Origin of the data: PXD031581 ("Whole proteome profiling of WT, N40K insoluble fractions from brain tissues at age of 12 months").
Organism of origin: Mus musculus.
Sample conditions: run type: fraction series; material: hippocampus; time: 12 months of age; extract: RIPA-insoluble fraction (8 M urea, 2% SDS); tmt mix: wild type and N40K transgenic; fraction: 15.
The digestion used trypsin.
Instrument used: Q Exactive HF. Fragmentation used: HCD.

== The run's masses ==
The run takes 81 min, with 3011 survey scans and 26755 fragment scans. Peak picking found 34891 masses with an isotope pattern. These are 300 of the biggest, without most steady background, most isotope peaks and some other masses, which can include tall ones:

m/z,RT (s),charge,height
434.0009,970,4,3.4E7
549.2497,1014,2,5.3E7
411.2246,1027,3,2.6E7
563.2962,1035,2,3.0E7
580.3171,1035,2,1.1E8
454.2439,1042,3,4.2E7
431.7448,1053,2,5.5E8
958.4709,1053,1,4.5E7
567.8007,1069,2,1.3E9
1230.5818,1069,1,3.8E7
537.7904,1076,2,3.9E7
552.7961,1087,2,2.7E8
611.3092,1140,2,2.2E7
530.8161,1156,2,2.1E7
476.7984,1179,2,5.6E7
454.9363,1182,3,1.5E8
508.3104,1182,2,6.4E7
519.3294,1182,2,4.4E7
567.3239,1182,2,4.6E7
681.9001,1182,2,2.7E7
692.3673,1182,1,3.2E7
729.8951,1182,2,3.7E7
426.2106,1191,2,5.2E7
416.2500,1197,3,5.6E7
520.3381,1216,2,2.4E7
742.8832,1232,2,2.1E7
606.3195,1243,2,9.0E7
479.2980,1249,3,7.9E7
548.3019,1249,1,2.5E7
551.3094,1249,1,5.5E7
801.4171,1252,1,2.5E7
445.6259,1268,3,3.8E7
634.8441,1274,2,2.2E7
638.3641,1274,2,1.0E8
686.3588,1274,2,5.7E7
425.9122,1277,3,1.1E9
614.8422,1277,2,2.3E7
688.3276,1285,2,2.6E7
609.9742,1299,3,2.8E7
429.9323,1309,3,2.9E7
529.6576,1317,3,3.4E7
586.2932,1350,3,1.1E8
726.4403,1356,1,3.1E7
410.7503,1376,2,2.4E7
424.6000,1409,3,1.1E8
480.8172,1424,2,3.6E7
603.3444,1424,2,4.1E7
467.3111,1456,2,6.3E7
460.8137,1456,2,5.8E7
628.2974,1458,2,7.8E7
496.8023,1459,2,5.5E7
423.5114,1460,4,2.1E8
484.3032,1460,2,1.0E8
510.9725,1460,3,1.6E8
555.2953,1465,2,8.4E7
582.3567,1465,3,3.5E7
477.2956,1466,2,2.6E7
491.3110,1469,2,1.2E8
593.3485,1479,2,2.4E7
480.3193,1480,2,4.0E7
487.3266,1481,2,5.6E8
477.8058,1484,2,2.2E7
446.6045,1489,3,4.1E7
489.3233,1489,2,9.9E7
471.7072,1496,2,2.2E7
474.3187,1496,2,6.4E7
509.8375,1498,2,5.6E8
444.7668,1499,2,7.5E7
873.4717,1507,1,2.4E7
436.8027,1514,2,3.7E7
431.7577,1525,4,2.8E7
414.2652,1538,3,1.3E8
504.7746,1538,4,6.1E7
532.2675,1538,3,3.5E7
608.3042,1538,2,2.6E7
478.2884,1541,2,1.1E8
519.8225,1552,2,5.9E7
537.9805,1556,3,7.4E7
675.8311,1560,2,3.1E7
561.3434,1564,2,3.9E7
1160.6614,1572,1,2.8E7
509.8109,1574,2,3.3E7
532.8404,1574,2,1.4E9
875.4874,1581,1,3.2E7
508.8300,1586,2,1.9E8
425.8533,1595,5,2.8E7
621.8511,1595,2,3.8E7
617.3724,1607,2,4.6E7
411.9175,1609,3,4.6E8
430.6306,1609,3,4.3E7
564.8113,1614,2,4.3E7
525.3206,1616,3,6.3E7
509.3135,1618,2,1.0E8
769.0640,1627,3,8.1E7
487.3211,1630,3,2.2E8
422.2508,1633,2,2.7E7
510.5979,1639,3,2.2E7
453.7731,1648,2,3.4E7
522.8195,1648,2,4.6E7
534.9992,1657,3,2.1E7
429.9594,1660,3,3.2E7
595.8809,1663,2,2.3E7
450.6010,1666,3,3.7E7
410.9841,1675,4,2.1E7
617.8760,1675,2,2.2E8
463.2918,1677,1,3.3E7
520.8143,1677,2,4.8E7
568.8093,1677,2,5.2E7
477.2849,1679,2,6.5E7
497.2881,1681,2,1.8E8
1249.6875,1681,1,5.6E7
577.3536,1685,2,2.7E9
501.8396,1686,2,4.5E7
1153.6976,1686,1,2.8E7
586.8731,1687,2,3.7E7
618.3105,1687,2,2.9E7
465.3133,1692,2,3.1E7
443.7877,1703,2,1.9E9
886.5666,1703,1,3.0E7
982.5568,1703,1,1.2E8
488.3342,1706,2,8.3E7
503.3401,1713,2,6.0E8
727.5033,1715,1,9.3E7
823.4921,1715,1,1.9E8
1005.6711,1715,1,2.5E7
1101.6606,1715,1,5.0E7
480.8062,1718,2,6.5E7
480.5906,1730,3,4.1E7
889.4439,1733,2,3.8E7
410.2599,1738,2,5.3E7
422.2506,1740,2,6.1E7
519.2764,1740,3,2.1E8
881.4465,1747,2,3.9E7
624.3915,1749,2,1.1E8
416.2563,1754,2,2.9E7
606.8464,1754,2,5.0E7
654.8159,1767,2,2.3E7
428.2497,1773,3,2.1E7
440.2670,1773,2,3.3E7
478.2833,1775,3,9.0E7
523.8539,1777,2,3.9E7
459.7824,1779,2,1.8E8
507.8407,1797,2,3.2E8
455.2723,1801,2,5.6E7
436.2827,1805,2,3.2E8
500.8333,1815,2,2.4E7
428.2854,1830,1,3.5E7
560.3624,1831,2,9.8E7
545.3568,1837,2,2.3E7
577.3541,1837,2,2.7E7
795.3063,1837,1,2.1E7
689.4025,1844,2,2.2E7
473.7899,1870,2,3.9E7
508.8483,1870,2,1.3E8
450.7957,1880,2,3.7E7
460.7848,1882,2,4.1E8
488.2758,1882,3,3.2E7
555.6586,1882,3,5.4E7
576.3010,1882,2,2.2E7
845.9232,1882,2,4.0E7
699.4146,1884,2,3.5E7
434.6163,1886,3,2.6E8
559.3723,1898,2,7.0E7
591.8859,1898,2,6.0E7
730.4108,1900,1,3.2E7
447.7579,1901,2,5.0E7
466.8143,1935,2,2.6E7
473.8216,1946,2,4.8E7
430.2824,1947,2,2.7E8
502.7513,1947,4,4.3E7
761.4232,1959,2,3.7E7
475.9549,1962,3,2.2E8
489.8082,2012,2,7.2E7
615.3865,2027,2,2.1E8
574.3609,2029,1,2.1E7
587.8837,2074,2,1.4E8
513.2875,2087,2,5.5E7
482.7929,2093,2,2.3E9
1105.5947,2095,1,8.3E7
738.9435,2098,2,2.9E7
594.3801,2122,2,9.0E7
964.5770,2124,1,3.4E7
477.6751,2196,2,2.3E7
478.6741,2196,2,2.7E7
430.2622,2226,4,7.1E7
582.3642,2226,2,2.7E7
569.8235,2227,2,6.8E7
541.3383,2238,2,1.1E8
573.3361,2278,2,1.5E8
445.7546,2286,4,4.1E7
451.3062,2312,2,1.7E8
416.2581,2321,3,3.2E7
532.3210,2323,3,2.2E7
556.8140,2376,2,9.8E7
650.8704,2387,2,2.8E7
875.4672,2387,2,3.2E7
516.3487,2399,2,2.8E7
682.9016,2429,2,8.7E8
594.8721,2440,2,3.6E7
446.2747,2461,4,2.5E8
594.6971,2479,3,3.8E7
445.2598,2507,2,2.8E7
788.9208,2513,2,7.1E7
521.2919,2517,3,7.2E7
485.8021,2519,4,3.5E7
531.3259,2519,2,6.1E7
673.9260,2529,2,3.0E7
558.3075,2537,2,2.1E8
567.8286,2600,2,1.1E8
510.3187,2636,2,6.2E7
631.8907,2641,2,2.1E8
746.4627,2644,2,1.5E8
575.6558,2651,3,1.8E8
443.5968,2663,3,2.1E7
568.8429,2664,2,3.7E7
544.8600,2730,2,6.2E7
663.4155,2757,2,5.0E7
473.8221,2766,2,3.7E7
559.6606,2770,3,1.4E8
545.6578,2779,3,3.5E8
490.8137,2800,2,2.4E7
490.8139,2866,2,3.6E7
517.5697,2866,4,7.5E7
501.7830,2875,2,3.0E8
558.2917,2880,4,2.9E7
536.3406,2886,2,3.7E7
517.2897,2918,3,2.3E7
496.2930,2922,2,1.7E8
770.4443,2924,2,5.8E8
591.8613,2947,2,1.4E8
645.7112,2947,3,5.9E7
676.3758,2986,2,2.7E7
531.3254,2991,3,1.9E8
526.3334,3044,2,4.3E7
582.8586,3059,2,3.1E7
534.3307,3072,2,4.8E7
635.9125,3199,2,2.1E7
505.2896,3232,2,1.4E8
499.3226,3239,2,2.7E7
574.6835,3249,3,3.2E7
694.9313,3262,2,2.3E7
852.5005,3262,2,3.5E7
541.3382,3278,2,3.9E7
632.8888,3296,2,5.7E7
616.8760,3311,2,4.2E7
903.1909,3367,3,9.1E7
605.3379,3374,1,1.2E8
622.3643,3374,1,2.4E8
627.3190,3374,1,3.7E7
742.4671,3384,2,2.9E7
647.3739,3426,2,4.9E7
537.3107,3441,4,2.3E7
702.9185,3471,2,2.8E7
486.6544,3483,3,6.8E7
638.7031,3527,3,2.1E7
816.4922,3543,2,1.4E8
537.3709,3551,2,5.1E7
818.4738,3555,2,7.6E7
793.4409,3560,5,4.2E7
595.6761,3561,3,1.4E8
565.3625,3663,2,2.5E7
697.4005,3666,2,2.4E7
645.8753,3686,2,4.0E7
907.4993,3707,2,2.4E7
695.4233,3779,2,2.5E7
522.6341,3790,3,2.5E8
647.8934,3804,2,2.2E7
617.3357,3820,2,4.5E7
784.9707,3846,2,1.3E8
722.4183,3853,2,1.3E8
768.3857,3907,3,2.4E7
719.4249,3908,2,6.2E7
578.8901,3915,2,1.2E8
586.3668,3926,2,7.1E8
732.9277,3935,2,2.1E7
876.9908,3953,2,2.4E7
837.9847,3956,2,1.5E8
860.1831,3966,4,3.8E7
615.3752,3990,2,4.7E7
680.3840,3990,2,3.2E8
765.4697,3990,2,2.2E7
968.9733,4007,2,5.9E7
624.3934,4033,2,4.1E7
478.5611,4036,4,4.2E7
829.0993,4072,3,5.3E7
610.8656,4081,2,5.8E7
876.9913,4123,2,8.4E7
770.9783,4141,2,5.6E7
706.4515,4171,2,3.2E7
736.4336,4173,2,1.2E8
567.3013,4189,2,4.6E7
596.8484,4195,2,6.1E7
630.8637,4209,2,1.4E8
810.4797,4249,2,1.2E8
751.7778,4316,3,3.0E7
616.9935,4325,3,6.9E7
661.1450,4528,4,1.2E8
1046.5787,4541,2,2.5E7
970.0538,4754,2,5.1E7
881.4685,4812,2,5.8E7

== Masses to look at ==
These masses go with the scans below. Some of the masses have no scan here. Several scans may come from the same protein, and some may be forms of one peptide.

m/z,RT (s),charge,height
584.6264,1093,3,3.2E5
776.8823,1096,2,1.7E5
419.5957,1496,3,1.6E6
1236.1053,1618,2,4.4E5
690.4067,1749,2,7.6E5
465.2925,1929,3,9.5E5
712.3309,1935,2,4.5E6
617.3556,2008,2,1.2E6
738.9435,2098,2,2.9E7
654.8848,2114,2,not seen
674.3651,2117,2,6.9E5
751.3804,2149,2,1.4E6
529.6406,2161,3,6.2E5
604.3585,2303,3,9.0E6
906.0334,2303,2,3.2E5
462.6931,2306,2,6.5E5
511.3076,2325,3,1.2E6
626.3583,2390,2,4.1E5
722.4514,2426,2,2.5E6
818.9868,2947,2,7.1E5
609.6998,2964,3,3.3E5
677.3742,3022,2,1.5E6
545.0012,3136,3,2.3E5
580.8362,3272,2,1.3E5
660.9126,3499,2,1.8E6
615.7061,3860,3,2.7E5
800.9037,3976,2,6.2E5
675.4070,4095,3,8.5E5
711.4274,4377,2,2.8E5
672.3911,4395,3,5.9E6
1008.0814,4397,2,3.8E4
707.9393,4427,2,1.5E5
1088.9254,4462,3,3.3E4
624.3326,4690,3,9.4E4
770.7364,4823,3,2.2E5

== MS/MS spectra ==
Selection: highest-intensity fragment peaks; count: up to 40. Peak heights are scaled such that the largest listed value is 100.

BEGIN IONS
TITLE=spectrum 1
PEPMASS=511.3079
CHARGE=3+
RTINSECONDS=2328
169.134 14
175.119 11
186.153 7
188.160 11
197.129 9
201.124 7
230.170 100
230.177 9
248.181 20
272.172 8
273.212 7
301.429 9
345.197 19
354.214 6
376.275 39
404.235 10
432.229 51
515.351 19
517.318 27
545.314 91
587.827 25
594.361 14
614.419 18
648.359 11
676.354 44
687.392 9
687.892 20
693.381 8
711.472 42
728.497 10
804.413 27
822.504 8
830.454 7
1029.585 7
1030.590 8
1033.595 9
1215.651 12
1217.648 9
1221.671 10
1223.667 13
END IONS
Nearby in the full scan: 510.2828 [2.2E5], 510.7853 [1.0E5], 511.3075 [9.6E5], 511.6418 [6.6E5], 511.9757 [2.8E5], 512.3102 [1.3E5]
Annotated peaks:
376.275  y1 +K[+229.1629]
728.497  y4 +PVR
594.361  y8++
345.197  b1 +[+229.1629]-D
432.229  b2 +S
545.314  b3 +L
676.354  b4 +M
804.413  b5 +Q
515.351  y2-NH3
614.419  y3-NH3
711.472  y4-NH3
404.235  a2
517.318  a3
648.359  a4
169.134  int(PV-CO)
197.129  int(PV)
201.124  int(SL)
230.170  whole tag
Best candidate: [+229.1629]-DSLMQPVRK[+229.1629] (high, 99%)
Protein: Vacuolar protein sorting-associated protein 4A (Vps4a, Q8VEJ9)

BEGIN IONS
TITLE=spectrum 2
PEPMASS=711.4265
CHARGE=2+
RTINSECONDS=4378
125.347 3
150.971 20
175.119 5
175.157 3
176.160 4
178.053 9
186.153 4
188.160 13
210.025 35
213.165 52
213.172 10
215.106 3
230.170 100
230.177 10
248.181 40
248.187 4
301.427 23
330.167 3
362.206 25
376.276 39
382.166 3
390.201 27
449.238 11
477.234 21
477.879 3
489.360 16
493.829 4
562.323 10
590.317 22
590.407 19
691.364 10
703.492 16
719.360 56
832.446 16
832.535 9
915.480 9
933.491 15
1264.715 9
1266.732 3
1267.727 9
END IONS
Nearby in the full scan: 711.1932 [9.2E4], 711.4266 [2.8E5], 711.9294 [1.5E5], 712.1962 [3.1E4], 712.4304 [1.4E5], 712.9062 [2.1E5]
Annotated peaks:
376.276  y1 +K[+229.1629]
489.360  y2 +L
590.407  y3 +T
703.492  y4 +I
832.535  y5 +E
390.201  b1 +[+229.1629]-C[+57.0215]
477.234  b2 +S
590.317  b3 +L
719.360  b4 +E
832.446  b5 +I
933.491  b6 +T
915.480  b6-H2O
362.206  a1
449.238  a2
562.323  a3
691.364  a4
330.167  int(SLE)
230.170  whole tag
Best candidate: [+229.1629]-C[+57.0215]SLEITLK[+229.1629] (high, 99%)
Protein: RB1-inducible coiled-coil protein 1 (Rb1cc1, Q9ESK9)

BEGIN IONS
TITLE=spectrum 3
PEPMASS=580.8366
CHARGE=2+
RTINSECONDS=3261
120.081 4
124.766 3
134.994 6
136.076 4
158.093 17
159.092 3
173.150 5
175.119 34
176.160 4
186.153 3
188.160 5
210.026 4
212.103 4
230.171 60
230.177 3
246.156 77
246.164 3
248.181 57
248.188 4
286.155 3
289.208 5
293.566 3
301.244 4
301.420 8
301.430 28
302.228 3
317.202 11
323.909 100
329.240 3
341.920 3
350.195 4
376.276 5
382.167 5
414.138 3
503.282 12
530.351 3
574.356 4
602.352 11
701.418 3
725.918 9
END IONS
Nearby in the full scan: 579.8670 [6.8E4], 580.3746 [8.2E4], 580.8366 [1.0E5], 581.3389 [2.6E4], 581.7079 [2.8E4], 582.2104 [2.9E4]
Annotated peaks:
175.119  y1 +R
246.156  y2 +A
317.202  b1 +[+229.1629]-S
503.282  b2 +W
602.352  b3 +V
701.418  b4 +V
158.093  y1-NH3
289.208  a1
574.356  a3
159.092  Imm-W
230.171  whole tag
Best candidate: [+229.1629]-SWVVVDAR (medium, 75%)
Protein: X-ray repair cross-complementing protein 5 (Xrcc5, P27641), if the peptide is right

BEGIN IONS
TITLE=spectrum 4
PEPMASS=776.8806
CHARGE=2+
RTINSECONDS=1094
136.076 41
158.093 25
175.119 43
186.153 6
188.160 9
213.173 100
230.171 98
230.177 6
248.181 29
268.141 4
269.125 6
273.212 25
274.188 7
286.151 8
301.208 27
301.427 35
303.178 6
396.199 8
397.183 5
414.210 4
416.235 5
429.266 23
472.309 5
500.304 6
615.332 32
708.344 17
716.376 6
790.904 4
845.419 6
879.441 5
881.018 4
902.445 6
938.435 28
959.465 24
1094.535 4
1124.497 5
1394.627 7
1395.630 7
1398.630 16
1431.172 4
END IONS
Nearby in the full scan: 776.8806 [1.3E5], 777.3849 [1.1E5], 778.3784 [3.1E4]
Annotated peaks:
175.119  y1 +R
303.178  y2 +Q
708.344  y6
938.435  y8 +TE
1124.497  y10 +AD
301.208  b1 +[+229.1629]-A
429.266  b2 +Q
500.304  b3 +A
615.332  b4 +D
716.376  b5 +T
845.419  b6 +E
902.445  b7 +G
959.465  b8 +G
158.093  y1-NH3
286.151  y2-NH3
414.210  y3-NH3
273.212  a1
472.309  a3
136.076  Imm-Y
230.171  whole tag
Best candidate: [+229.1629]-AQADTEGGYQQR (high, 99%)
Protein: Neurensin-1 (Nrsn1, P97799)

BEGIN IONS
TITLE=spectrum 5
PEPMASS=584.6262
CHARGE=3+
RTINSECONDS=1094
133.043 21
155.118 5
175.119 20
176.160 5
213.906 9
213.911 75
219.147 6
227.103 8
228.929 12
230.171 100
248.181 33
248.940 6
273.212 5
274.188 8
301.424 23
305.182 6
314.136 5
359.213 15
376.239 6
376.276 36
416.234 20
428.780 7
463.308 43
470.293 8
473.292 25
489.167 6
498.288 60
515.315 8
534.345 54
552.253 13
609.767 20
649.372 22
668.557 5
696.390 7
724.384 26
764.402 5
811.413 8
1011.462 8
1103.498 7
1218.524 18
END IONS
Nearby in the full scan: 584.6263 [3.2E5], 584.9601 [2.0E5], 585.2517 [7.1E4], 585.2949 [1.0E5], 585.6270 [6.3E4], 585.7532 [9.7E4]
Annotated peaks:
376.276  y1 +K[+229.1629]
463.308  y2 +S
534.345  y3 +A
649.372  y4 +D
764.402  y5 +D
1011.462  y7 +SC[+57.0215]
359.213  b1 +[+229.1629]-E
515.315  b2 +R
1103.498  b7
552.253  b7++
1218.524  b8 +D
609.767  b8++
498.288  b2-NH3
724.384  b4-NH3
811.413  b5-NH3
227.103  int(PE)
314.136  int(PES)
133.043  Imm-C(cam)
230.171  whole tag
Best candidate: [+229.1629]-ERPESC[+57.0215]DDASK[+229.1629] (high, 99%)
Protein: Neuron navigator 1 (Nav1, Q8CH77)

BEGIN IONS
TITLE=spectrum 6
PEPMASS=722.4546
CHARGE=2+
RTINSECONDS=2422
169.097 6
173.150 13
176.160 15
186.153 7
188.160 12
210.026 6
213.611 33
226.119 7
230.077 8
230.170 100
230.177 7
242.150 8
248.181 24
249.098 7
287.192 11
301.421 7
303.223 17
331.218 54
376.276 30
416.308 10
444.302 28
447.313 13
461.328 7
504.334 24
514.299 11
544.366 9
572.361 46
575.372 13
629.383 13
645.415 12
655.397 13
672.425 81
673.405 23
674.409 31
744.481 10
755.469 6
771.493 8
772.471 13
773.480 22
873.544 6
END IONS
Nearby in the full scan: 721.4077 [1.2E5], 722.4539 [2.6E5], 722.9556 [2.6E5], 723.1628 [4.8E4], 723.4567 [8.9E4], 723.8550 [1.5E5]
Annotated peaks:
376.276  y1 +K[+229.1629]
447.313  y2 +A
504.334  y3 +G
575.372  y4 +A
672.425  y5 +P
771.493  y6 +V
331.218  b1 +[+229.1629]-T
444.302  b2 +L
572.361  b3 +Q
673.405  b4 +T
772.471  b5 +V
655.397  b4-H2O
303.223  a1
416.308  a2
544.366  a3
645.415  a4
744.481  a5
169.097  int(PA)
226.119  int(PAG)
242.150  int(LQ)
230.170  whole tag
Best candidate: [+229.1629]-TLQTVPAGAK[+229.1629] (high, 99%)
Protein: BRCA2-interacting transcriptional repressor EMSY (Emsy, Q8BMB0)

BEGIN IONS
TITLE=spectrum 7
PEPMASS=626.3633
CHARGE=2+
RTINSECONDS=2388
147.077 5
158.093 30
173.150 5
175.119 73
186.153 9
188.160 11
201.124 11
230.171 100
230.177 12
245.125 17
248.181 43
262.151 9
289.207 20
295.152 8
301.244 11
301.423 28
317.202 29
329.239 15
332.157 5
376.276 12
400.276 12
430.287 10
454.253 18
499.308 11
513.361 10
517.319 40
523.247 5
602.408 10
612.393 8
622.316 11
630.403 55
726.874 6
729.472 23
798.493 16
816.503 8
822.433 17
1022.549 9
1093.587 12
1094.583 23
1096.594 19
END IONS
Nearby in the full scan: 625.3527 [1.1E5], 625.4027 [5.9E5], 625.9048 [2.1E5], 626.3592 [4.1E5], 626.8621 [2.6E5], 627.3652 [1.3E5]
Annotated peaks:
175.119  y1 +R
262.151  y2 +S
523.247  y5 +SSS
622.316  y6 +V
822.433  y8 +SL
317.202  b1 +[+229.1629]-S
430.287  b2 +L
517.319  b3 +S
630.403  b4 +L
729.472  b5 +V
816.503  b6 +S
158.093  y1-NH3
245.125  y2-NH3
332.157  y3-NH3
499.308  b3-H2O
612.393  b4-H2O
798.493  b6-H2O
289.207  a1
602.408  a4
201.124  int(LS)
230.171  whole tag
Best candidate: [+229.1629]-SLSLVSSSSR (high, 99%)
Protein: Vacuolar protein sorting 13D (Vps13d, B1ART2)

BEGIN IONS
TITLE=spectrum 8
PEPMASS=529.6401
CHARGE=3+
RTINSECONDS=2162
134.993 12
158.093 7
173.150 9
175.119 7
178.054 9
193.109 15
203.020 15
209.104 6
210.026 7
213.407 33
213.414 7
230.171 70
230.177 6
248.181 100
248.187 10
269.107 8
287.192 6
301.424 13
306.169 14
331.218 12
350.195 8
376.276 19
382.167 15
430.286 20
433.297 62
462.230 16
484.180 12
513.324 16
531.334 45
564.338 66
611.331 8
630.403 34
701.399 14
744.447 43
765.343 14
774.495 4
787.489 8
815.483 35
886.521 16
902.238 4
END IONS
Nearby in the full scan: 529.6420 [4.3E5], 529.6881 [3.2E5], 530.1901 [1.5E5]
Annotated peaks:
376.276  y1 +K[+229.1629]
433.297  y2 +G
564.338  y3 +M
701.399  y4 +H
331.218  b1 +[+229.1629]-T
430.286  b2 +V
531.334  b3 +T
630.403  b4 +V
744.447  b5 +N
815.483  b6 +A
886.521  b7 +A
513.324  b3-H2O
787.489  a6
209.104  int(AH)
269.107  int(HM)
230.171  whole tag
Best candidate: [+229.1629]-TVTVNAAHMGK[+229.1629] (high, 99%)
Protein: Kelch-like protein 3 (Klhl3, E0CZ16)

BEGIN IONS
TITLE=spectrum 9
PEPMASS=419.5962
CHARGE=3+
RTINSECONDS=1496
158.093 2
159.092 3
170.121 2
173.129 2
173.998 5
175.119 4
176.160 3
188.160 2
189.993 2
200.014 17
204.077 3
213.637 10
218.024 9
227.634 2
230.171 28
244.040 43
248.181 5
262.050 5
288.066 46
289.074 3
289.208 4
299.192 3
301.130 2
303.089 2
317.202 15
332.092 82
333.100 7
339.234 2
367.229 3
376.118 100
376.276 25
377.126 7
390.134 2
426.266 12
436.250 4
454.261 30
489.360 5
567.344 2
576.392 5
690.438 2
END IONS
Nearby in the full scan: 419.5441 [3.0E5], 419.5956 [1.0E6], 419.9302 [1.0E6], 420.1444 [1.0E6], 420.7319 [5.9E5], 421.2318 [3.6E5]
Annotated peaks:
376.276  y1 +K[+229.1629]
489.360  y2 +I
576.392  y3 +S
690.438  y4 +N
317.202  b1 +[+229.1629]-S
454.261  b2 +H
227.634  b2++
567.344  b3 +L
436.250  b2-H2O
289.208  a1
426.266  a2
230.171  whole tag
Best candidate: [+229.1629]-SHLNSIK[+229.1629] (high, 99%)
Protein: Mast cell carboxypeptidase A (Cpa3, P15089)

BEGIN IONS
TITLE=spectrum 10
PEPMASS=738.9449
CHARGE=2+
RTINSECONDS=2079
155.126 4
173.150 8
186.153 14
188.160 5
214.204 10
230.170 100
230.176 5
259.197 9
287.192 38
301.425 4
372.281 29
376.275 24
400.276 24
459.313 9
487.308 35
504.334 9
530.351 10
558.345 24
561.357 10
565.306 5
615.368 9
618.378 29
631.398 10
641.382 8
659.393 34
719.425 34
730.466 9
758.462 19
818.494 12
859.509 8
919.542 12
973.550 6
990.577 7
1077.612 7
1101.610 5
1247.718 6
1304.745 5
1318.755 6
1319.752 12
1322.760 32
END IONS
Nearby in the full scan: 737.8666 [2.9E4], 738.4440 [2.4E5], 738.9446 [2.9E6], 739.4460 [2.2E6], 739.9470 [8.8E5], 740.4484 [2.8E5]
Annotated peaks:
376.275  y1 +K[+229.1629]
504.334  y2 +Q
561.357  y3 +G
618.378  y4 +G
719.425  y5 +T
818.494  y6 +V
919.542  y7 +T
990.577  y8 +A
1077.612  y9 +S
287.192  b1 +[+229.1629]-G
400.276  b2 +L
487.308  b3 +S
558.345  b4 +A
659.393  b5 +T
758.462  b6 +V
859.509  b7 +T
973.550  b9 +GG
1101.610  b10 +Q
641.382  b5-H2O
259.197  a1
372.281  a2
459.313  a3
530.351  a4
631.398  a5
730.466  a6
230.170  whole tag
Best candidate: [+229.1629]-GLSATVTGGQK[+229.1629] (high, 99%)
Protein: Myelin proteolipid protein (Plp1, P60202)

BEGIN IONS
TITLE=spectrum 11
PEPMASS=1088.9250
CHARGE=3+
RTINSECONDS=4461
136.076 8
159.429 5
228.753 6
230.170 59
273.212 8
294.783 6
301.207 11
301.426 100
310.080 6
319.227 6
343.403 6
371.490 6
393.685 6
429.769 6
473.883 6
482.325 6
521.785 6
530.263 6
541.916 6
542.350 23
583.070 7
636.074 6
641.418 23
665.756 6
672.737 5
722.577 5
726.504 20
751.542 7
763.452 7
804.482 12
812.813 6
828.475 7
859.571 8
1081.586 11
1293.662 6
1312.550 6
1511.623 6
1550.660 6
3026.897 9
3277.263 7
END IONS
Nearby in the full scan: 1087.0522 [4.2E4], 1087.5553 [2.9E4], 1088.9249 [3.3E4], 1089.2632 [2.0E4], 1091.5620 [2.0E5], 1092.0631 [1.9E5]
Annotated peaks:
763.452  y5
301.207  b1 +[+229.1629]-A
542.350  b3 +IQ
641.418  b4 +V
804.482  b5 +Y
1081.586  b7 +YN
1293.662  b9 +PD
273.212  a1
136.076  Imm-Y
230.170  whole tag
Best candidate: [+229.1629]-AIQVYYNPDQPPK[+229.1629]PGM[+15.9949]IDSATQK[+229.1629] (fairly high, 90%)
Protein: Fibrinogen gamma chain (Fgg, Q8VCM7)

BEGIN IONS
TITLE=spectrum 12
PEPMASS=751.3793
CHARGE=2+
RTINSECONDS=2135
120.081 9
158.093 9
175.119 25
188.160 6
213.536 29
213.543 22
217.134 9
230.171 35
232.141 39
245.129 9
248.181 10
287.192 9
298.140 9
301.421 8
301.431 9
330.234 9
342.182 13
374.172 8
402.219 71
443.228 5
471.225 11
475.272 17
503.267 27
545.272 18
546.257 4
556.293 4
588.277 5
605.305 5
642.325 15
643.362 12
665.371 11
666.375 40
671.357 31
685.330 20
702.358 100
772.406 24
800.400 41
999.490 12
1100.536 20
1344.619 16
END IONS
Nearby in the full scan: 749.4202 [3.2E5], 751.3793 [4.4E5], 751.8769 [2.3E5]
Annotated peaks:
175.119  y1 +R
232.141  y2 +G
605.305  y5 +PFE
702.358  y6 +P
999.490  y9 +PAE
1100.536  y10 +T
287.192  b1 +[+229.1629]-G
402.219  b2 +D
503.267  b3 +T
671.357  b5 +PA
800.400  b6 +E
158.093  y1-NH3
588.277  y5-NH3
685.330  y6-NH3
475.272  a3
643.362  a5
772.406  a6
217.134  int(PF-CO)
245.129  int(PF)
298.140  int(PAE)
342.182  int(PPF)
374.172  int(PFE)
471.225  int(EPPF)
120.081  Imm-F
230.171  whole tag
Best candidate: [+229.1629]-GDTPAEPPFEGR (high, 99%)
Protein: Basal cell adhesion molecule (Bcam, Q9R069)

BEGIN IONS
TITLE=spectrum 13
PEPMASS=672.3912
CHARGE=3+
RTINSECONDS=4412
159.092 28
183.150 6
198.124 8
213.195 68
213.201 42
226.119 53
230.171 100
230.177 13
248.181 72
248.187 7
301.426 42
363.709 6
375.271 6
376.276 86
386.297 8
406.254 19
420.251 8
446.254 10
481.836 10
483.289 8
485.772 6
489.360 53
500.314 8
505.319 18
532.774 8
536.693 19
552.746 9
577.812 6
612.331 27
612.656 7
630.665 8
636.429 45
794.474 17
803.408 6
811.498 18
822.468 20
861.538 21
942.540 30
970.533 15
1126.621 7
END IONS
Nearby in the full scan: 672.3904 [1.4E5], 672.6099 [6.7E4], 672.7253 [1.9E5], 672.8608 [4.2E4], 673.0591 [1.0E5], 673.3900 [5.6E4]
Annotated peaks:
376.276  y1 +K[+229.1629]
489.360  y2 +I
636.429  y3 +F
861.538  y5 +PQ
500.314  b2 +[+229.1629]-NR
363.709  b4++ +EP
420.251  b5++ +L
970.533  b6 +M
485.772  b6++
577.812  b8++ +PS
483.289  b2-NH3
612.331  b3-NH3
822.468  b5-NH3
942.540  a6
230.171  whole tag
Best candidate: [+229.1629]-NREPLMPSPQFIK[+229.1629] (high, 99%)
Protein: Mitochondrial import receptor subunit TOM70 (Tomm70, Q9CZW5)

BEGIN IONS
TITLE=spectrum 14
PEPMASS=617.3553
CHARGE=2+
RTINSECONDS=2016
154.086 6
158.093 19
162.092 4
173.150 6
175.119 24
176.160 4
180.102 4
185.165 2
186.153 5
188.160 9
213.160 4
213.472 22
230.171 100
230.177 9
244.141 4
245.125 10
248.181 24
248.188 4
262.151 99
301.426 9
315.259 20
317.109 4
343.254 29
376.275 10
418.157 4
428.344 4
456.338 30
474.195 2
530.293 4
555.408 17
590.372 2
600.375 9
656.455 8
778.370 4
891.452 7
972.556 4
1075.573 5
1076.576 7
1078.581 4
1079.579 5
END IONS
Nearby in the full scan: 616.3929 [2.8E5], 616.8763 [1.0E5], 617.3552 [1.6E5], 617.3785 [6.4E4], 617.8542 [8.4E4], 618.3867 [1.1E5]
Annotated peaks:
175.119  y1 +R
262.151  y2 +S
778.370  y7
891.452  y8 +L
343.254  b1 +[+229.1629]-I
456.338  b2 +L
555.408  b3 +V
656.455  b4 +T
972.556  b7 +SND
158.093  y1-NH3
244.141  y2-H2O
245.125  y2-NH3
474.195  y4-NH3
315.259  a1
428.344  a2
185.165  int(LV-CO)
213.160  int(LV)
317.109  int(SND)
418.157  int(TSND)
230.171  whole tag
Best candidate: [+229.1629]-ILVTSNDSR (high, 99%)
Protein: WD repeat-containing protein 44 (Wdr44, Q6NVE8)

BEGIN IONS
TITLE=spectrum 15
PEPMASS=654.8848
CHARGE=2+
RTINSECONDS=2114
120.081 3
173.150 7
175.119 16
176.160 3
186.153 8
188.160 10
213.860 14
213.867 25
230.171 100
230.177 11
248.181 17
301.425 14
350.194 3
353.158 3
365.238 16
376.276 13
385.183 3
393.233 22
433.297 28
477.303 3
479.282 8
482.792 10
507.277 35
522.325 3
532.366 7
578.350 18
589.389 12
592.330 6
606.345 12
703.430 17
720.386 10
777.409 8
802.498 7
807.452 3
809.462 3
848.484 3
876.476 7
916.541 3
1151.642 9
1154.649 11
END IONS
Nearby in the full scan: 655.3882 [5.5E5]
Annotated peaks:
376.276  y1 +K[+229.1629]
433.297  y2 +G
532.366  y3 +V
589.389  y4 +G
703.430  y5 +N
802.498  y6 +V
916.541  y7 +N
393.233  b1 +[+229.1629]-Y
507.277  b2 +N
606.345  b3 +V
720.386  b4 +N
777.409  b5 +G
876.476  b6 +V
365.238  a1
479.282  a2
578.350  a3
848.484  a6
385.183  int(NVNG)
230.171  whole tag
Best candidate: [+229.1629]-YNVNGVGK[+229.1629] (fairly high, 90%)
Protein: Glia-derived nexin (Serpine2, Q07235)

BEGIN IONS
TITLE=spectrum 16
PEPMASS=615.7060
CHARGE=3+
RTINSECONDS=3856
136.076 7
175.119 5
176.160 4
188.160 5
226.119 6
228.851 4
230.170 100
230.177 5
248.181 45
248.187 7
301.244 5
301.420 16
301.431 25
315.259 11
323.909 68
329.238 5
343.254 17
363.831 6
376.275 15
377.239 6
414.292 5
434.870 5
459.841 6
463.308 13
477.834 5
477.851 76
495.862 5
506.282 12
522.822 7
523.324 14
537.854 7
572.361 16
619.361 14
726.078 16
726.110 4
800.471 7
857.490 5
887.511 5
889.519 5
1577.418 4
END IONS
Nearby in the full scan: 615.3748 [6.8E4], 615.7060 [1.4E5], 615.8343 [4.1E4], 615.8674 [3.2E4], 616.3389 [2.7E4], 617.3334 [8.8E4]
Annotated peaks:
376.275  y1 +K[+229.1629]
619.361  y3 +EN
522.822  y7++
343.254  b1 +[+229.1629]-L
414.292  b2 +A
572.361  b4 +TG
800.471  b6 +LD
857.490  b7 +G
315.259  a1
230.170  whole tag
523.324  y7++ isotope
Best candidate: [+229.1629]-LATGLDGVRIENK[+229.1629] selected as M+1 (high, 99%)
Protein: Opioid binding protein/cell adhesion molecule-like (Opcml, G5E8G3)

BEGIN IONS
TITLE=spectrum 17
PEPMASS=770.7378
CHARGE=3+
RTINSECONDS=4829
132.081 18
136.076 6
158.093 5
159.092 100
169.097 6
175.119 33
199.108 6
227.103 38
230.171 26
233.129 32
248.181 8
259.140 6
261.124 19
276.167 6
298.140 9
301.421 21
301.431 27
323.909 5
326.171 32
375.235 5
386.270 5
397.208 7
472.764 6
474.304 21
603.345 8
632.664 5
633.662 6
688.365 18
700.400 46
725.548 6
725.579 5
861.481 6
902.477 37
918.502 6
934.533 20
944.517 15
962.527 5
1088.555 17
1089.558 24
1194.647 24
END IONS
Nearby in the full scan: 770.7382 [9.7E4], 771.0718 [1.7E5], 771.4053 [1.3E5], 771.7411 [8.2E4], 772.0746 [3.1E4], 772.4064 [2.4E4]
Annotated peaks:
175.119  y1 +R
276.167  y2 +T
375.235  y3 +V
474.304  y4 +V
603.345  y5 +E
700.400  y6 +P
902.477  y8 +MA
1088.555  y9 +W
386.270  b1 +[+229.1629]-R
861.481  b6
962.527  b7 +T
158.093  y1-NH3
259.140  y2-NH3
688.365  b4-NH3
944.517  b7-H2O
472.764  b7-H2O++
934.533  a7
169.097  int(AP)
199.108  int(TP)
227.103  int(PE)
233.129  int(PY-CO)
261.124  int(PY)
298.140  int(APE)
326.171  int(PEV)
397.208  int(APEV)
136.076  Imm-Y
159.092  Imm-W
230.171  whole tag
Best candidate: [+229.1629]-RSTMVGTPYWMAPEVVTR (high, 99%)
Protein: Serine/threonine-protein kinase PAK 1 (Pak1, O88643) (or a close relative)

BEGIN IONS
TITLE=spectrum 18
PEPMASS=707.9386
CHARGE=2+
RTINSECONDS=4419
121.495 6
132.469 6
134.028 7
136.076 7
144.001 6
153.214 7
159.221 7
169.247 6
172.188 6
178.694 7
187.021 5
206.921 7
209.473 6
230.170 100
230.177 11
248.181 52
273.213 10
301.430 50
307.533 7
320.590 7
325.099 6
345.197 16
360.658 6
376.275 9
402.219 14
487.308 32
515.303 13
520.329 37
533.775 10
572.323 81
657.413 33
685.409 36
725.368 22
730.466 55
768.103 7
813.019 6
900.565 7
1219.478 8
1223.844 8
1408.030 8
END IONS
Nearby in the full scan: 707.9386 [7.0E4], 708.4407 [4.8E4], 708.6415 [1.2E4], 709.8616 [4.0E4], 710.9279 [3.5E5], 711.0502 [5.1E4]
Annotated peaks:
376.275  y1 +K[+229.1629]
520.329  y3 +GS
730.466  y5 +PI
900.565  y7 +GL
345.197  b1 +[+229.1629]-D
402.219  b2 +G
515.303  b3 +L
572.323  b4 +G
685.409  b5 +L
487.308  a3
657.413  a5
230.170  whole tag
Best candidate: [+229.1629]-DGLGLPIGSK[+229.1629] (high, 99%)
Protein: Transcriptional-regulating factor 1 (Trerf1, Q8BXJ2)

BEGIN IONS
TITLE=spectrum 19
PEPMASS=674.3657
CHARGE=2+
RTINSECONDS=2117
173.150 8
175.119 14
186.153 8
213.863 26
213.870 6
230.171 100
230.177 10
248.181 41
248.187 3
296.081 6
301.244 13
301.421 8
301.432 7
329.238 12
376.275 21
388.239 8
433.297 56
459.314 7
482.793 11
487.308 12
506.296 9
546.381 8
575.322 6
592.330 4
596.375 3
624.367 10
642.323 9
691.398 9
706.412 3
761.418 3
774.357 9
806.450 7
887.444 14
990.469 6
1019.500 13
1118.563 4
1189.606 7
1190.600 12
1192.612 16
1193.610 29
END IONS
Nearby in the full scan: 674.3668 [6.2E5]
Annotated peaks:
376.275  y1 +K[+229.1629]
433.297  y2 +G
546.381  y3 +L
706.412  y4 +C[+57.0215]
1019.500  y6 +C[+57.0215]H[+15.9949]
329.238  b1 +[+229.1629]-V
642.323  b3 +C[+57.0215]H[+15.9949]
301.244  a1
230.171  whole tag
Best candidate: [+229.1629]-VC[+57.0215]H[+15.9949]C[+57.0215]LGK[+229.1629] (fairly high, 90%)
Protein: Myelin proteolipid protein (Plp1, P60202)

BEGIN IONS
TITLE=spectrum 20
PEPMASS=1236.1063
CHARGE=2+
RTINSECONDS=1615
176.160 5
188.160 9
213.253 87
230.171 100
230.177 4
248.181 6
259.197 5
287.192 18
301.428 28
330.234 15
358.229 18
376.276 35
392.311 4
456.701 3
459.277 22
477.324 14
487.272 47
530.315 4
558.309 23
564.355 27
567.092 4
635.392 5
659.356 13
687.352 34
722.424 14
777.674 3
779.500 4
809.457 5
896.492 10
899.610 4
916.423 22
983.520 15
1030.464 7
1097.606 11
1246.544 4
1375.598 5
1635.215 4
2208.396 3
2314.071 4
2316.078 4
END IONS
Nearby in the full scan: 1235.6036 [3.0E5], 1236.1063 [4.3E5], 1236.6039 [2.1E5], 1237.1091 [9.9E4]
Annotated peaks:
376.276  y1 +K[+229.1629]
477.324  y2 +T
564.355  y3 +S
635.392  y4 +A
722.424  y5 +S
809.457  y6 +S
896.492  y7 +S
983.520  y8 +S
287.192  b1 +[+229.1629]-G
358.229  b2 +A
487.272  b3 +E
558.309  b4 +A
687.352  b5 +E
916.423  b8 +GGD
1030.464  b9 +N
1246.544  b11 +SE
259.197  a1
330.234  a2
459.277  a3
530.315  a4
659.356  a5
230.171  whole tag
Best candidate: [+229.1629]-GAEAEGGDNSEQLSSSSASTK[+229.1629] selected as M+1 (fairly high, 95%)
Protein: IQ motif and SEC7 domain-containing protein 3 (Iqsec3, Q3TES0)

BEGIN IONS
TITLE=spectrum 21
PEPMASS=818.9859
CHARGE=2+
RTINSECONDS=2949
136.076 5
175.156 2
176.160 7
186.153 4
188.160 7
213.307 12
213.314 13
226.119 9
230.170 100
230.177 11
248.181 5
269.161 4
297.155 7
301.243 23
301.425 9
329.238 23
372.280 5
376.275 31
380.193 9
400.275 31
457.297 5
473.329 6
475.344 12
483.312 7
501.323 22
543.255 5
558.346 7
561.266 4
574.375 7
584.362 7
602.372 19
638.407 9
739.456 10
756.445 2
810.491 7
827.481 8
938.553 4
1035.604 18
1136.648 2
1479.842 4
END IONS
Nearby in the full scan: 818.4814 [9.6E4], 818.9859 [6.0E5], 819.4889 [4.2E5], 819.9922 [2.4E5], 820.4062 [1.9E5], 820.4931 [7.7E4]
Annotated peaks:
376.275  y1 +K[+229.1629]
475.344  y2 +V
638.407  y3 +Y
739.456  y4 +T
810.491  y5 +A
938.553  y7 +GA
1035.604  y8 +P
1136.648  y9 +T
329.238  b1 +[+229.1629]-V
400.275  b2 +A
501.323  b3 +T
602.372  b4 +T
756.445  b6 +PG
827.481  b7 +A
483.312  b3-H2O
584.362  b4-H2O
301.243  a1
372.280  a2
473.329  a3
574.375  a4
226.119  int(PGA)
297.155  int(PGAA)
561.266  int(PGAATY)
136.076  Imm-Y
230.170  whole tag
Best candidate: [+229.1629]-VATTPGAATYVK[+229.1629] (high, 99%)
Protein: BRCA2-interacting transcriptional repressor EMSY (Emsy, Q8BMB0)

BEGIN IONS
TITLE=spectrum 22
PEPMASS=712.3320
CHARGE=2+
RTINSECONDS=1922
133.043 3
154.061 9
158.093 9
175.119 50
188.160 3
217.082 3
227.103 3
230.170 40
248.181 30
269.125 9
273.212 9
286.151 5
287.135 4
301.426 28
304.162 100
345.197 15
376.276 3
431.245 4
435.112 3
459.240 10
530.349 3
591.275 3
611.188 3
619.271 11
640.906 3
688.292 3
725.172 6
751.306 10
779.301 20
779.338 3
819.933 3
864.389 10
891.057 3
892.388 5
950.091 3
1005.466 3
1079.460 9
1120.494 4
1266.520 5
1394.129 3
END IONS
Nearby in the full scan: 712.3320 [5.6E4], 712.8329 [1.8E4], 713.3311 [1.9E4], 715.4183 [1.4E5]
Annotated peaks:
175.119  y1 +R
304.162  y2 +E
1079.460  y8
345.197  b1 +[+229.1629]-D
459.240  b2 +N
619.271  b3 +C[+57.0215]
779.301  b4 +C[+57.0215]
892.388  b5 +I
1005.466  b6 +L
1120.494  b7 +D
158.093  y1-NH3
286.151  y2-H2O
287.135  y2-NH3
431.245  a2
591.275  a3
751.306  a4
864.389  a5
435.112  int(NC[+57.0215]C[+57.0215])
133.043  Imm-C(cam)
230.170  whole tag
Best candidate: [+229.1629]-DNC[+57.0215]C[+57.0215]ILDER (high, 99%)
Protein: Fibrinogen gamma chain (Fgg, Q8VCM7)

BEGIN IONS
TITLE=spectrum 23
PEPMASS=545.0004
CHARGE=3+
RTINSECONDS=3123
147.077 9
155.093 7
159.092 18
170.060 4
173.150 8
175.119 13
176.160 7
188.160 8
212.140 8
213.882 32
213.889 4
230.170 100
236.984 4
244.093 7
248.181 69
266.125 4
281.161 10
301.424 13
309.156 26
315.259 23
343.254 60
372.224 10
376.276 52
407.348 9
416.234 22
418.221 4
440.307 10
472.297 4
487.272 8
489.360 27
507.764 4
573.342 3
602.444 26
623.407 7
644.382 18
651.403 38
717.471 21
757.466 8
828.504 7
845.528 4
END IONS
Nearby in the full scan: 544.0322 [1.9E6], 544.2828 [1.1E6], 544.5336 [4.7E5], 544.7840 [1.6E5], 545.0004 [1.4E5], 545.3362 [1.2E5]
Annotated peaks:
376.276  y1 +K[+229.1629]
489.360  y2 +L
602.444  y3 +L
717.471  y4 +D
845.528  y5 +Q
343.254  b1 +[+229.1629]-L
440.307  b2 +P
651.403  b4 +PN
828.504  y5-NH3
507.764  b7-NH3++
315.259  a1
623.407  a4
309.156  int(PPN)
230.170  whole tag
Best candidate: [+229.1629]-LPPNHQDLLK[+229.1629] (high, 99%)
Protein: Mast cell carboxypeptidase A (Cpa3, P15089)

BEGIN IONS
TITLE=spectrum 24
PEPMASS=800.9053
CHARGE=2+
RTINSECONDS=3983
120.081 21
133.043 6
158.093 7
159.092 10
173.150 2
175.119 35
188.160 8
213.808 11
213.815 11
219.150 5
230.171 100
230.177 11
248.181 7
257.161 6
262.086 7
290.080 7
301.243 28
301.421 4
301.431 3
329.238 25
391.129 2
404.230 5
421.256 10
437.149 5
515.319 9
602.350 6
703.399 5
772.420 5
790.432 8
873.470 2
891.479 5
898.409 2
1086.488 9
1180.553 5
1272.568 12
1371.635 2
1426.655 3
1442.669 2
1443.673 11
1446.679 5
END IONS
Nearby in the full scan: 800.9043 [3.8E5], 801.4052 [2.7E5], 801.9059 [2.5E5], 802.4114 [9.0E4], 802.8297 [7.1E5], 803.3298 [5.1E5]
Annotated peaks:
175.119  y1 +R
421.256  y3 +FV
898.409  y7
1086.488  y9 +ST
1272.568  y10 +W
329.238  b1 +[+229.1629]-V
515.319  b2 +W
602.350  b3 +S
703.399  b4 +T
790.432  b5 +S
891.479  b6 +T
1180.553  b8 +C[+57.0215]E
158.093  y1-NH3
257.161  y2-NH3
404.230  y3-NH3
772.420  b5-H2O
873.470  b6-H2O
301.243  a1
262.086  int(TC[+57.0215])
290.080  int(C[+57.0215]E)
391.129  int(TC[+57.0215]E)
437.149  int(C[+57.0215]EF)
120.081  Imm-F
133.043  Imm-C(cam)
159.092  Imm-W
230.171  whole tag
Best candidate: [+229.1629]-VWSTSTC[+57.0215]EFVR (high, 99%)
Protein: F-box/WD repeat-containing protein 11 (Fbxw11, Q5SRY7)

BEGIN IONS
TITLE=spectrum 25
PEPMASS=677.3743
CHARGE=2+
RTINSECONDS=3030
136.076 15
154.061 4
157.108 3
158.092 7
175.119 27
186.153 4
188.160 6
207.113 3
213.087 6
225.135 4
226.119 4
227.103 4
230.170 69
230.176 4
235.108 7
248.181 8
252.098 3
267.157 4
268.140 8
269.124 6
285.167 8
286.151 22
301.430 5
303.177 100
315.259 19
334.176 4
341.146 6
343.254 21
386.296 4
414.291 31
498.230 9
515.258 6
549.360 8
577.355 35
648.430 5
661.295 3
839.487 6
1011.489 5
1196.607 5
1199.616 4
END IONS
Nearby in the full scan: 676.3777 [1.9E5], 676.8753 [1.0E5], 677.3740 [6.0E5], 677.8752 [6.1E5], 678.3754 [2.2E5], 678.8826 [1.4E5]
Annotated peaks:
175.119  y1 +R
303.177  y2 +Q
515.258  y4 +PD
1011.489  y8
343.254  b1 +[+229.1629]-I
414.291  b2 +A
577.355  b3 +Y
839.487  b5 +VY
157.108  y1-H2O
158.092  y1-NH3
285.167  y2-H2O
286.151  y2-NH3
498.230  y4-NH3
661.295  y5-NH3
315.259  a1
386.296  a2
549.360  a3
207.113  int(AY-CO)
213.087  int(PD)
235.108  int(AY)
334.176  int(AYV)
341.146  int(PDQ)
136.076  Imm-Y
230.170  whole tag
Best candidate: [+229.1629]-IAYVYPDQR (high, 99%)
Protein: Histone-lysine N-methyltransferase SETD7 (Setd7, Q8VHL1)

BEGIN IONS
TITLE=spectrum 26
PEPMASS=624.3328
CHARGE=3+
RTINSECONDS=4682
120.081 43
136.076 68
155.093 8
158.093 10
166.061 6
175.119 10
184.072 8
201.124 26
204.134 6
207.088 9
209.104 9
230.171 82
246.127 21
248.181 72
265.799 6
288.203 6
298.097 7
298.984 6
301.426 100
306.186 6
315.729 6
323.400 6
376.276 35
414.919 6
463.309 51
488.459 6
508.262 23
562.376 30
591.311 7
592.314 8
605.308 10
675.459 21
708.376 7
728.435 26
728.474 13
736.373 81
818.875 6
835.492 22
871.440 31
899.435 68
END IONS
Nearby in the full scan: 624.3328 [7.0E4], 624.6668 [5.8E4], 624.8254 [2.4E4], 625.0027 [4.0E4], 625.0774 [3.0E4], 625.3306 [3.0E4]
Annotated peaks:
376.276  y1 +K[+229.1629]
463.309  y2 +S
562.376  y3 +V
675.459  y4 +L
835.492  y5 +C[+57.0215]
508.262  b2 +[+229.1629]-YD
736.373  b4 +DL
899.435  b5 +Y
708.376  a4
871.440  a5
298.097  int(HC[+57.0215])
136.076  Imm-Y
230.171  whole tag
Best candidate: [+229.1629]-YDDLYHC[+57.0215]LVSK[+229.1629] (high, 99%)
Protein: Vacuolar protein sorting 13D (Vps13d, B1ART2)

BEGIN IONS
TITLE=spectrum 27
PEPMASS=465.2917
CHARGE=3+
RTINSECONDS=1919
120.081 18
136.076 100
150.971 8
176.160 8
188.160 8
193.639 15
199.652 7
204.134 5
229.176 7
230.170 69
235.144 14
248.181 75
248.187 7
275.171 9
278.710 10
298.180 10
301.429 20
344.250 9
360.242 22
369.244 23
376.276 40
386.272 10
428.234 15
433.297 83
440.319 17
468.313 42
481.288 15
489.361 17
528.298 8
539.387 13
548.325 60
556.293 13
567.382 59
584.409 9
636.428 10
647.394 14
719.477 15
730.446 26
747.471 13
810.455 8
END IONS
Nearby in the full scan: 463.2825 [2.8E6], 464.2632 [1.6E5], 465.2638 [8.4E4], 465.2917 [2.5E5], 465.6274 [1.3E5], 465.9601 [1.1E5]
Annotated peaks:
376.276  y1 +K[+229.1629]
433.297  y2 +G
548.325  y3 +D
647.394  y4 +V
810.455  y5 +Y
386.272  b1 +[+229.1629]-R
193.639  b1++
584.409  b3 +VV
747.471  b4 +Y
481.288  b6++ +VD
468.313  b2-NH3
567.382  b3-NH3
730.446  b4-NH3
719.477  a4
136.076  Imm-Y
230.170  whole tag
Best candidate: [+229.1629]-RVVYVDGK[+229.1629] (high, 99%)
Protein: Fas apoptotic inhibitory molecule 1 (Faim, Q9WUD8)

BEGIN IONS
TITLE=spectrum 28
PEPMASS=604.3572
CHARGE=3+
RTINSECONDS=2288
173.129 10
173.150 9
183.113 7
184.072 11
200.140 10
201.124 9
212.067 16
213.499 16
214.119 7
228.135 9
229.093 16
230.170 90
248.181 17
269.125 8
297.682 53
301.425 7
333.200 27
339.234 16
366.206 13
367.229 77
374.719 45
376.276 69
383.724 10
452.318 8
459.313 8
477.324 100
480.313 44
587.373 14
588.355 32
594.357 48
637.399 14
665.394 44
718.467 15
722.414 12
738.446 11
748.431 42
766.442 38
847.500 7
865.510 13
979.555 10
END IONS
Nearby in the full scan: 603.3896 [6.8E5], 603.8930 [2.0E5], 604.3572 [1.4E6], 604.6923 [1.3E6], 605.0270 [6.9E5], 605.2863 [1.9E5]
Annotated peaks:
376.276  y1 +K[+229.1629]
477.324  y2 +T
718.467  y4 +LQ
367.229  b1 +[+229.1629]-H
480.313  b2 +L
594.357  b3 +N
297.682  b3++
665.394  b4 +A
333.200  b4++
766.442  b5 +T
383.724  b5++
865.510  b6 +V
979.555  b7 +N
459.313  y2-H2O
587.373  y3-H2O
588.355  y3-NH3
748.431  b5-H2O
374.719  b5-H2O++
847.500  b6-H2O
339.234  a1
452.318  a2
637.399  a4
738.446  a5
173.129  int(TV-CO)
183.113  int(TV-H2O)
200.140  int(LN-CO)
201.124  int(TV)
214.119  int(VN)
228.135  int(LN)
229.093  int(NN)
230.170  whole tag
Best candidate: [+229.1629]-HLNATVNNLQTK[+229.1629] (high, 99%)
Protein: Protein RUFY3 (Rufy3, Q9D394)

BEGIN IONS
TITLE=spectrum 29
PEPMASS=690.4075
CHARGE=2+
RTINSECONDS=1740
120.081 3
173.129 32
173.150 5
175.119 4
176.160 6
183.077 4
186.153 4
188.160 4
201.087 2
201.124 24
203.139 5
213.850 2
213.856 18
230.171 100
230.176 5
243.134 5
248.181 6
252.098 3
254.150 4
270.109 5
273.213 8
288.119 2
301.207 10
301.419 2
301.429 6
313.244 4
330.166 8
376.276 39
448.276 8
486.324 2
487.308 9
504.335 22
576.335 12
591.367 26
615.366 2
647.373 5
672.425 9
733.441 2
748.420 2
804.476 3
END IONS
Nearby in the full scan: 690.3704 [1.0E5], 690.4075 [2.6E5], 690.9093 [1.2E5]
Annotated peaks:
376.276  y1 +K[+229.1629]
504.335  y2 +Q
733.441  y4 +TQ
804.476  y5 +A
301.207  b1 +[+229.1629]-A
448.276  b2 +F
576.335  b3 +Q
647.373  b4 +A
748.420  b5 +T
486.324  y2-H2O
487.308  y2-NH3
615.366  y3-NH3
273.213  a1
120.081  Imm-F
230.171  whole tag
Best candidate: [+229.1629]-AFQATQQK[+229.1629] (high, 99%)
Protein: Histone-lysine N-methyltransferase SETD7 (Setd7, Q8VHL1)

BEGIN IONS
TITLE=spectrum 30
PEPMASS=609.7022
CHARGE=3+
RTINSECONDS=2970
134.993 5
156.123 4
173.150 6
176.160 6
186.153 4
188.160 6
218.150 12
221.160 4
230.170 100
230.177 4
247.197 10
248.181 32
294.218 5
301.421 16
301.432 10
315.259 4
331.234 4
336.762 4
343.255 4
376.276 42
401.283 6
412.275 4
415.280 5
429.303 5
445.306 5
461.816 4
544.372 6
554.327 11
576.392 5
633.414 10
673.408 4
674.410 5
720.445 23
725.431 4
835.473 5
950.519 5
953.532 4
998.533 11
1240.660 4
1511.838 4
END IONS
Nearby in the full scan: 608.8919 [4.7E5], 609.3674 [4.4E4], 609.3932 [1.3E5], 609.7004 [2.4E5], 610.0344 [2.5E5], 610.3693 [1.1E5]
Annotated peaks:
376.276  y1 +K[+229.1629]
576.392  y3 +SL
633.414  y4 +G
720.445  y5 +S
835.473  y6 +D
998.533  y7 +Y
1240.660  y9 +LE
294.218  b1++ +[+229.1629]-K[+229.1629]
415.280  b3++ +LE
554.327  b5++ +YD
230.170  whole tag
Best candidate: [+229.1629]-K[+229.1629]LEYDSGSLK[+229.1629] (high, 99%)
Protein: Neuron navigator 1 (Nav1, Q8CH77)

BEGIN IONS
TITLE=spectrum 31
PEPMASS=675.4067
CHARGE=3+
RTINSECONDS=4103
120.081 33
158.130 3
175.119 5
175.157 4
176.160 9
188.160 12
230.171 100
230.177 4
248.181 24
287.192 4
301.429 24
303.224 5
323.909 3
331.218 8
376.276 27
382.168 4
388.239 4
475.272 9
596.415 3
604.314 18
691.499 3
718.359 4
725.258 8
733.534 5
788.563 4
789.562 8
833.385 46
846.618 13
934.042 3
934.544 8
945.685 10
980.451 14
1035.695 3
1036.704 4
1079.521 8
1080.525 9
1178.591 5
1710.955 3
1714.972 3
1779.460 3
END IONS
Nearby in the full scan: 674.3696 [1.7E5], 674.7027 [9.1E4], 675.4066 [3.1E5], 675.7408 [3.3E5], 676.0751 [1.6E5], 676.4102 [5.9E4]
Annotated peaks:
376.276  y1 +K[+229.1629]
733.534  y2 +K[+229.1629]
846.618  y3 +L
945.685  y4 +V
596.415  y6++ +FV
331.218  b1 +[+229.1629]-T
388.239  b2 +G
475.272  b3 +S
604.314  b4 +E
718.359  b5 +N
833.385  b6 +D
980.451  b7 +F
1079.521  b8 +V
1178.591  b9 +V
303.224  a1
120.081  Imm-F
230.171  whole tag
1080.525  b8 isotope
Best candidate: [+229.1629]-TGSENDFVVLK[+229.1629]K[+229.1629] (high, 99%)

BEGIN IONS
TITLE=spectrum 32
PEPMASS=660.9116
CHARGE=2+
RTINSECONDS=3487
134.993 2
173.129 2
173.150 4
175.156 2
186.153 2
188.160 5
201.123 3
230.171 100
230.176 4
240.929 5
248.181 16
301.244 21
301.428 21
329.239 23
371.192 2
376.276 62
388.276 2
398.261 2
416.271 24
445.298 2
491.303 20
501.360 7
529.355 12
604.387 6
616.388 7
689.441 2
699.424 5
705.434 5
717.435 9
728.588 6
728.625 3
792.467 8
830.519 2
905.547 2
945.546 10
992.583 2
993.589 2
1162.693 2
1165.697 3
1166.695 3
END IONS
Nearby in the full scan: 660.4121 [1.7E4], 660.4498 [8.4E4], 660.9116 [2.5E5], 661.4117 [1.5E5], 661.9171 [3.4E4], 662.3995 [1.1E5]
Annotated peaks:
376.276  y1 +K[+229.1629]
491.303  y2 +N[+0.9840]
604.387  y3 +L
705.434  y4 +T
792.467  y5 +S
905.547  y6 +I
992.583  y7 +S
329.239  b1 +[+229.1629]-V
416.271  b2 +S
529.355  b3 +I
616.388  b4 +S
717.435  b5 +T
830.519  b6 +L
945.546  b7 +N[+0.9840]
398.261  b2-H2O
699.424  b5-H2O
301.244  a1
388.276  a2
501.360  a3
689.441  a5
173.129  int(SI-CO)
201.123  int(SI)
230.171  whole tag
993.589  y7 isotope
Best candidate: [+229.1629]-VSISTLN[+0.9840]K[+229.1629] (high, 99%)
Protein: Neuronal growth regulator 1 (Negr1, Q80Z24)

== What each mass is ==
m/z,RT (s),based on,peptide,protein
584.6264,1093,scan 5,[+229.1629]-ERPESC[+57.0215]DDASK[+229.1629],Nav1
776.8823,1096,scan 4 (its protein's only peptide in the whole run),[+229.1629]-AQADTEGGYQQR,Nrsn1 (rests on one peptide)
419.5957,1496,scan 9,[+229.1629]-SHLNSIK[+229.1629],Cpa3
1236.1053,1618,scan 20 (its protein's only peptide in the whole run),[+229.1629]-GAEAEGGDNSEQLSSSSASTK[+229.1629] selected as M+1,Iqsec3 (rests on one peptide)
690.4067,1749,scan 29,[+229.1629]-AFQATQQK[+229.1629],Setd7
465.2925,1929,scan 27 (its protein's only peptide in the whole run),[+229.1629]-RVVYVDGK[+229.1629],Faim (rests on one peptide)
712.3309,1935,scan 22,[+229.1629]-DNC[+57.0215]C[+57.0215]ILDER,Fgg
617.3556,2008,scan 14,[+229.1629]-ILVTSNDSR,Wdr44
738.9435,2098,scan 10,[+229.1629]-GLSATVTGGQK[+229.1629],Plp1
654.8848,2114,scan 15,[+229.1629]-YNVNGVGK[+229.1629],Serpine2
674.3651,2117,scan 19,[+229.1629]-VC[+57.0215]H[+15.9949]C[+57.0215]LGK[+229.1629],Plp1
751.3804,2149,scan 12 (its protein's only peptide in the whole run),[+229.1629]-GDTPAEPPFEGR,Bcam (rests on one peptide)
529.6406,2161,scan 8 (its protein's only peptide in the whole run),[+229.1629]-TVTVNAAHMGK[+229.1629],Klhl3 (rests on one peptide)
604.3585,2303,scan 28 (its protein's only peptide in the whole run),[+229.1629]-HLNATVNNLQTK[+229.1629],Rufy3 (rests on one peptide)
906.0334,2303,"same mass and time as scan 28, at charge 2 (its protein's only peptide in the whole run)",[+229.1629]-HLNATVNNLQTK[+229.1629],Rufy3 (rests on one peptide)
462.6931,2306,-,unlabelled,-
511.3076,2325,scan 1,[+229.1629]-DSLMQPVRK[+229.1629],Vps4a
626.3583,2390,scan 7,[+229.1629]-SLSLVSSSSR,Vps13d
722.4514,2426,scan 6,[+229.1629]-TLQTVPAGAK[+229.1629],Emsy
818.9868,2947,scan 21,[+229.1629]-VATTPGAATYVK[+229.1629],Emsy
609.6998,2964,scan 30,[+229.1629]-K[+229.1629]LEYDSGSLK[+229.1629],Nav1
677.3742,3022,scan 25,[+229.1629]-IAYVYPDQR,Setd7
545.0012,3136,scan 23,[+229.1629]-LPPNHQDLLK[+229.1629],Cpa3
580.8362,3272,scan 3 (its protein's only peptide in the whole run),[+229.1629]-SWVVVDAR (uncertain),"Xrcc5, if the peptide is right (rests on one peptide)"
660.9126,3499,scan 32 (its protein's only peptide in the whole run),[+229.1629]-VSISTLN[+0.9840]K[+229.1629],Negr1 (rests on one peptide)
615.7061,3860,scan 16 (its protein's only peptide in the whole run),[+229.1629]-LATGLDGVRIENK[+229.1629] selected as M+1,Opcml (rests on one peptide)
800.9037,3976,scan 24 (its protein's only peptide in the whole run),[+229.1629]-VWSTSTC[+57.0215]EFVR,Fbxw11 (rests on one peptide)
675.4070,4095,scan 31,[+229.1629]-TGSENDFVVLK[+229.1629]K[+229.1629],-
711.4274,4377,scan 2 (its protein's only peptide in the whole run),[+229.1629]-C[+57.0215]SLEITLK[+229.1629],Rb1cc1 (rests on one peptide)
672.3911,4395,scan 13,[+229.1629]-NREPLMPSPQFIK[+229.1629],Tomm70
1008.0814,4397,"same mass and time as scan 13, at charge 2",[+229.1629]-NREPLMPSPQFIK[+229.1629],Tomm70
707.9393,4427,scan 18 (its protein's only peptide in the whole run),[+229.1629]-DGLGLPIGSK[+229.1629],Trerf1 (rests on one peptide)
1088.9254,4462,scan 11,[+229.1629]-AIQVYYNPDQPPK[+229.1629]PGM[+15.9949]IDSATQK[+229.1629],Fgg
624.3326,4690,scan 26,[+229.1629]-YDDLYHC[+57.0215]LVSK[+229.1629],Vps13d
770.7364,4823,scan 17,[+229.1629]-RSTMVGTPYWMAPEVVTR,Pak1 (or a close relative)

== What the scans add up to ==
- Scans 5 and 30: 2 peptides of Neuron navigator 1 (Nav1, Q8CH77). These scans cover residues 486-495 and 506-516 of its 1875 residues.
- Scans 6 and 21: 2 peptides of BRCA2-interacting transcriptional repressor EMSY (Emsy, Q8BMB0). These scans cover residues 486-497 and 575-584 of its 1264 residues.
- Scans 7 and 26: 2 peptides of Vacuolar protein sorting 13D (Vps13d, B1ART2). These scans cover residues 2682-2691 and 4306-4316 of its 4390 residues.
- Scans 9 and 23: 2 peptides of Mast cell carboxypeptidase A (Cpa3, P15089). These scans cover residues 292-298 and 320-329 of its 417 residues.
- Scans 10 and 19: 2 peptides of Myelin proteolipid protein (Plp1, P60202). These scans cover residues 112-122 and 138-144 of its 277 residues.
- Scans 11 and 22: 2 peptides of Fibrinogen gamma chain (Fgg, Q8VCM7). These scans cover residues 31-39 and 88-110 of its 436 residues.
- Scans 25 and 29: 2 peptides of Histone-lysine N-methyltransferase SETD7 (Setd7, Q8VHL1). These scans cover residues 144-152 and 359-366 of its 366 residues.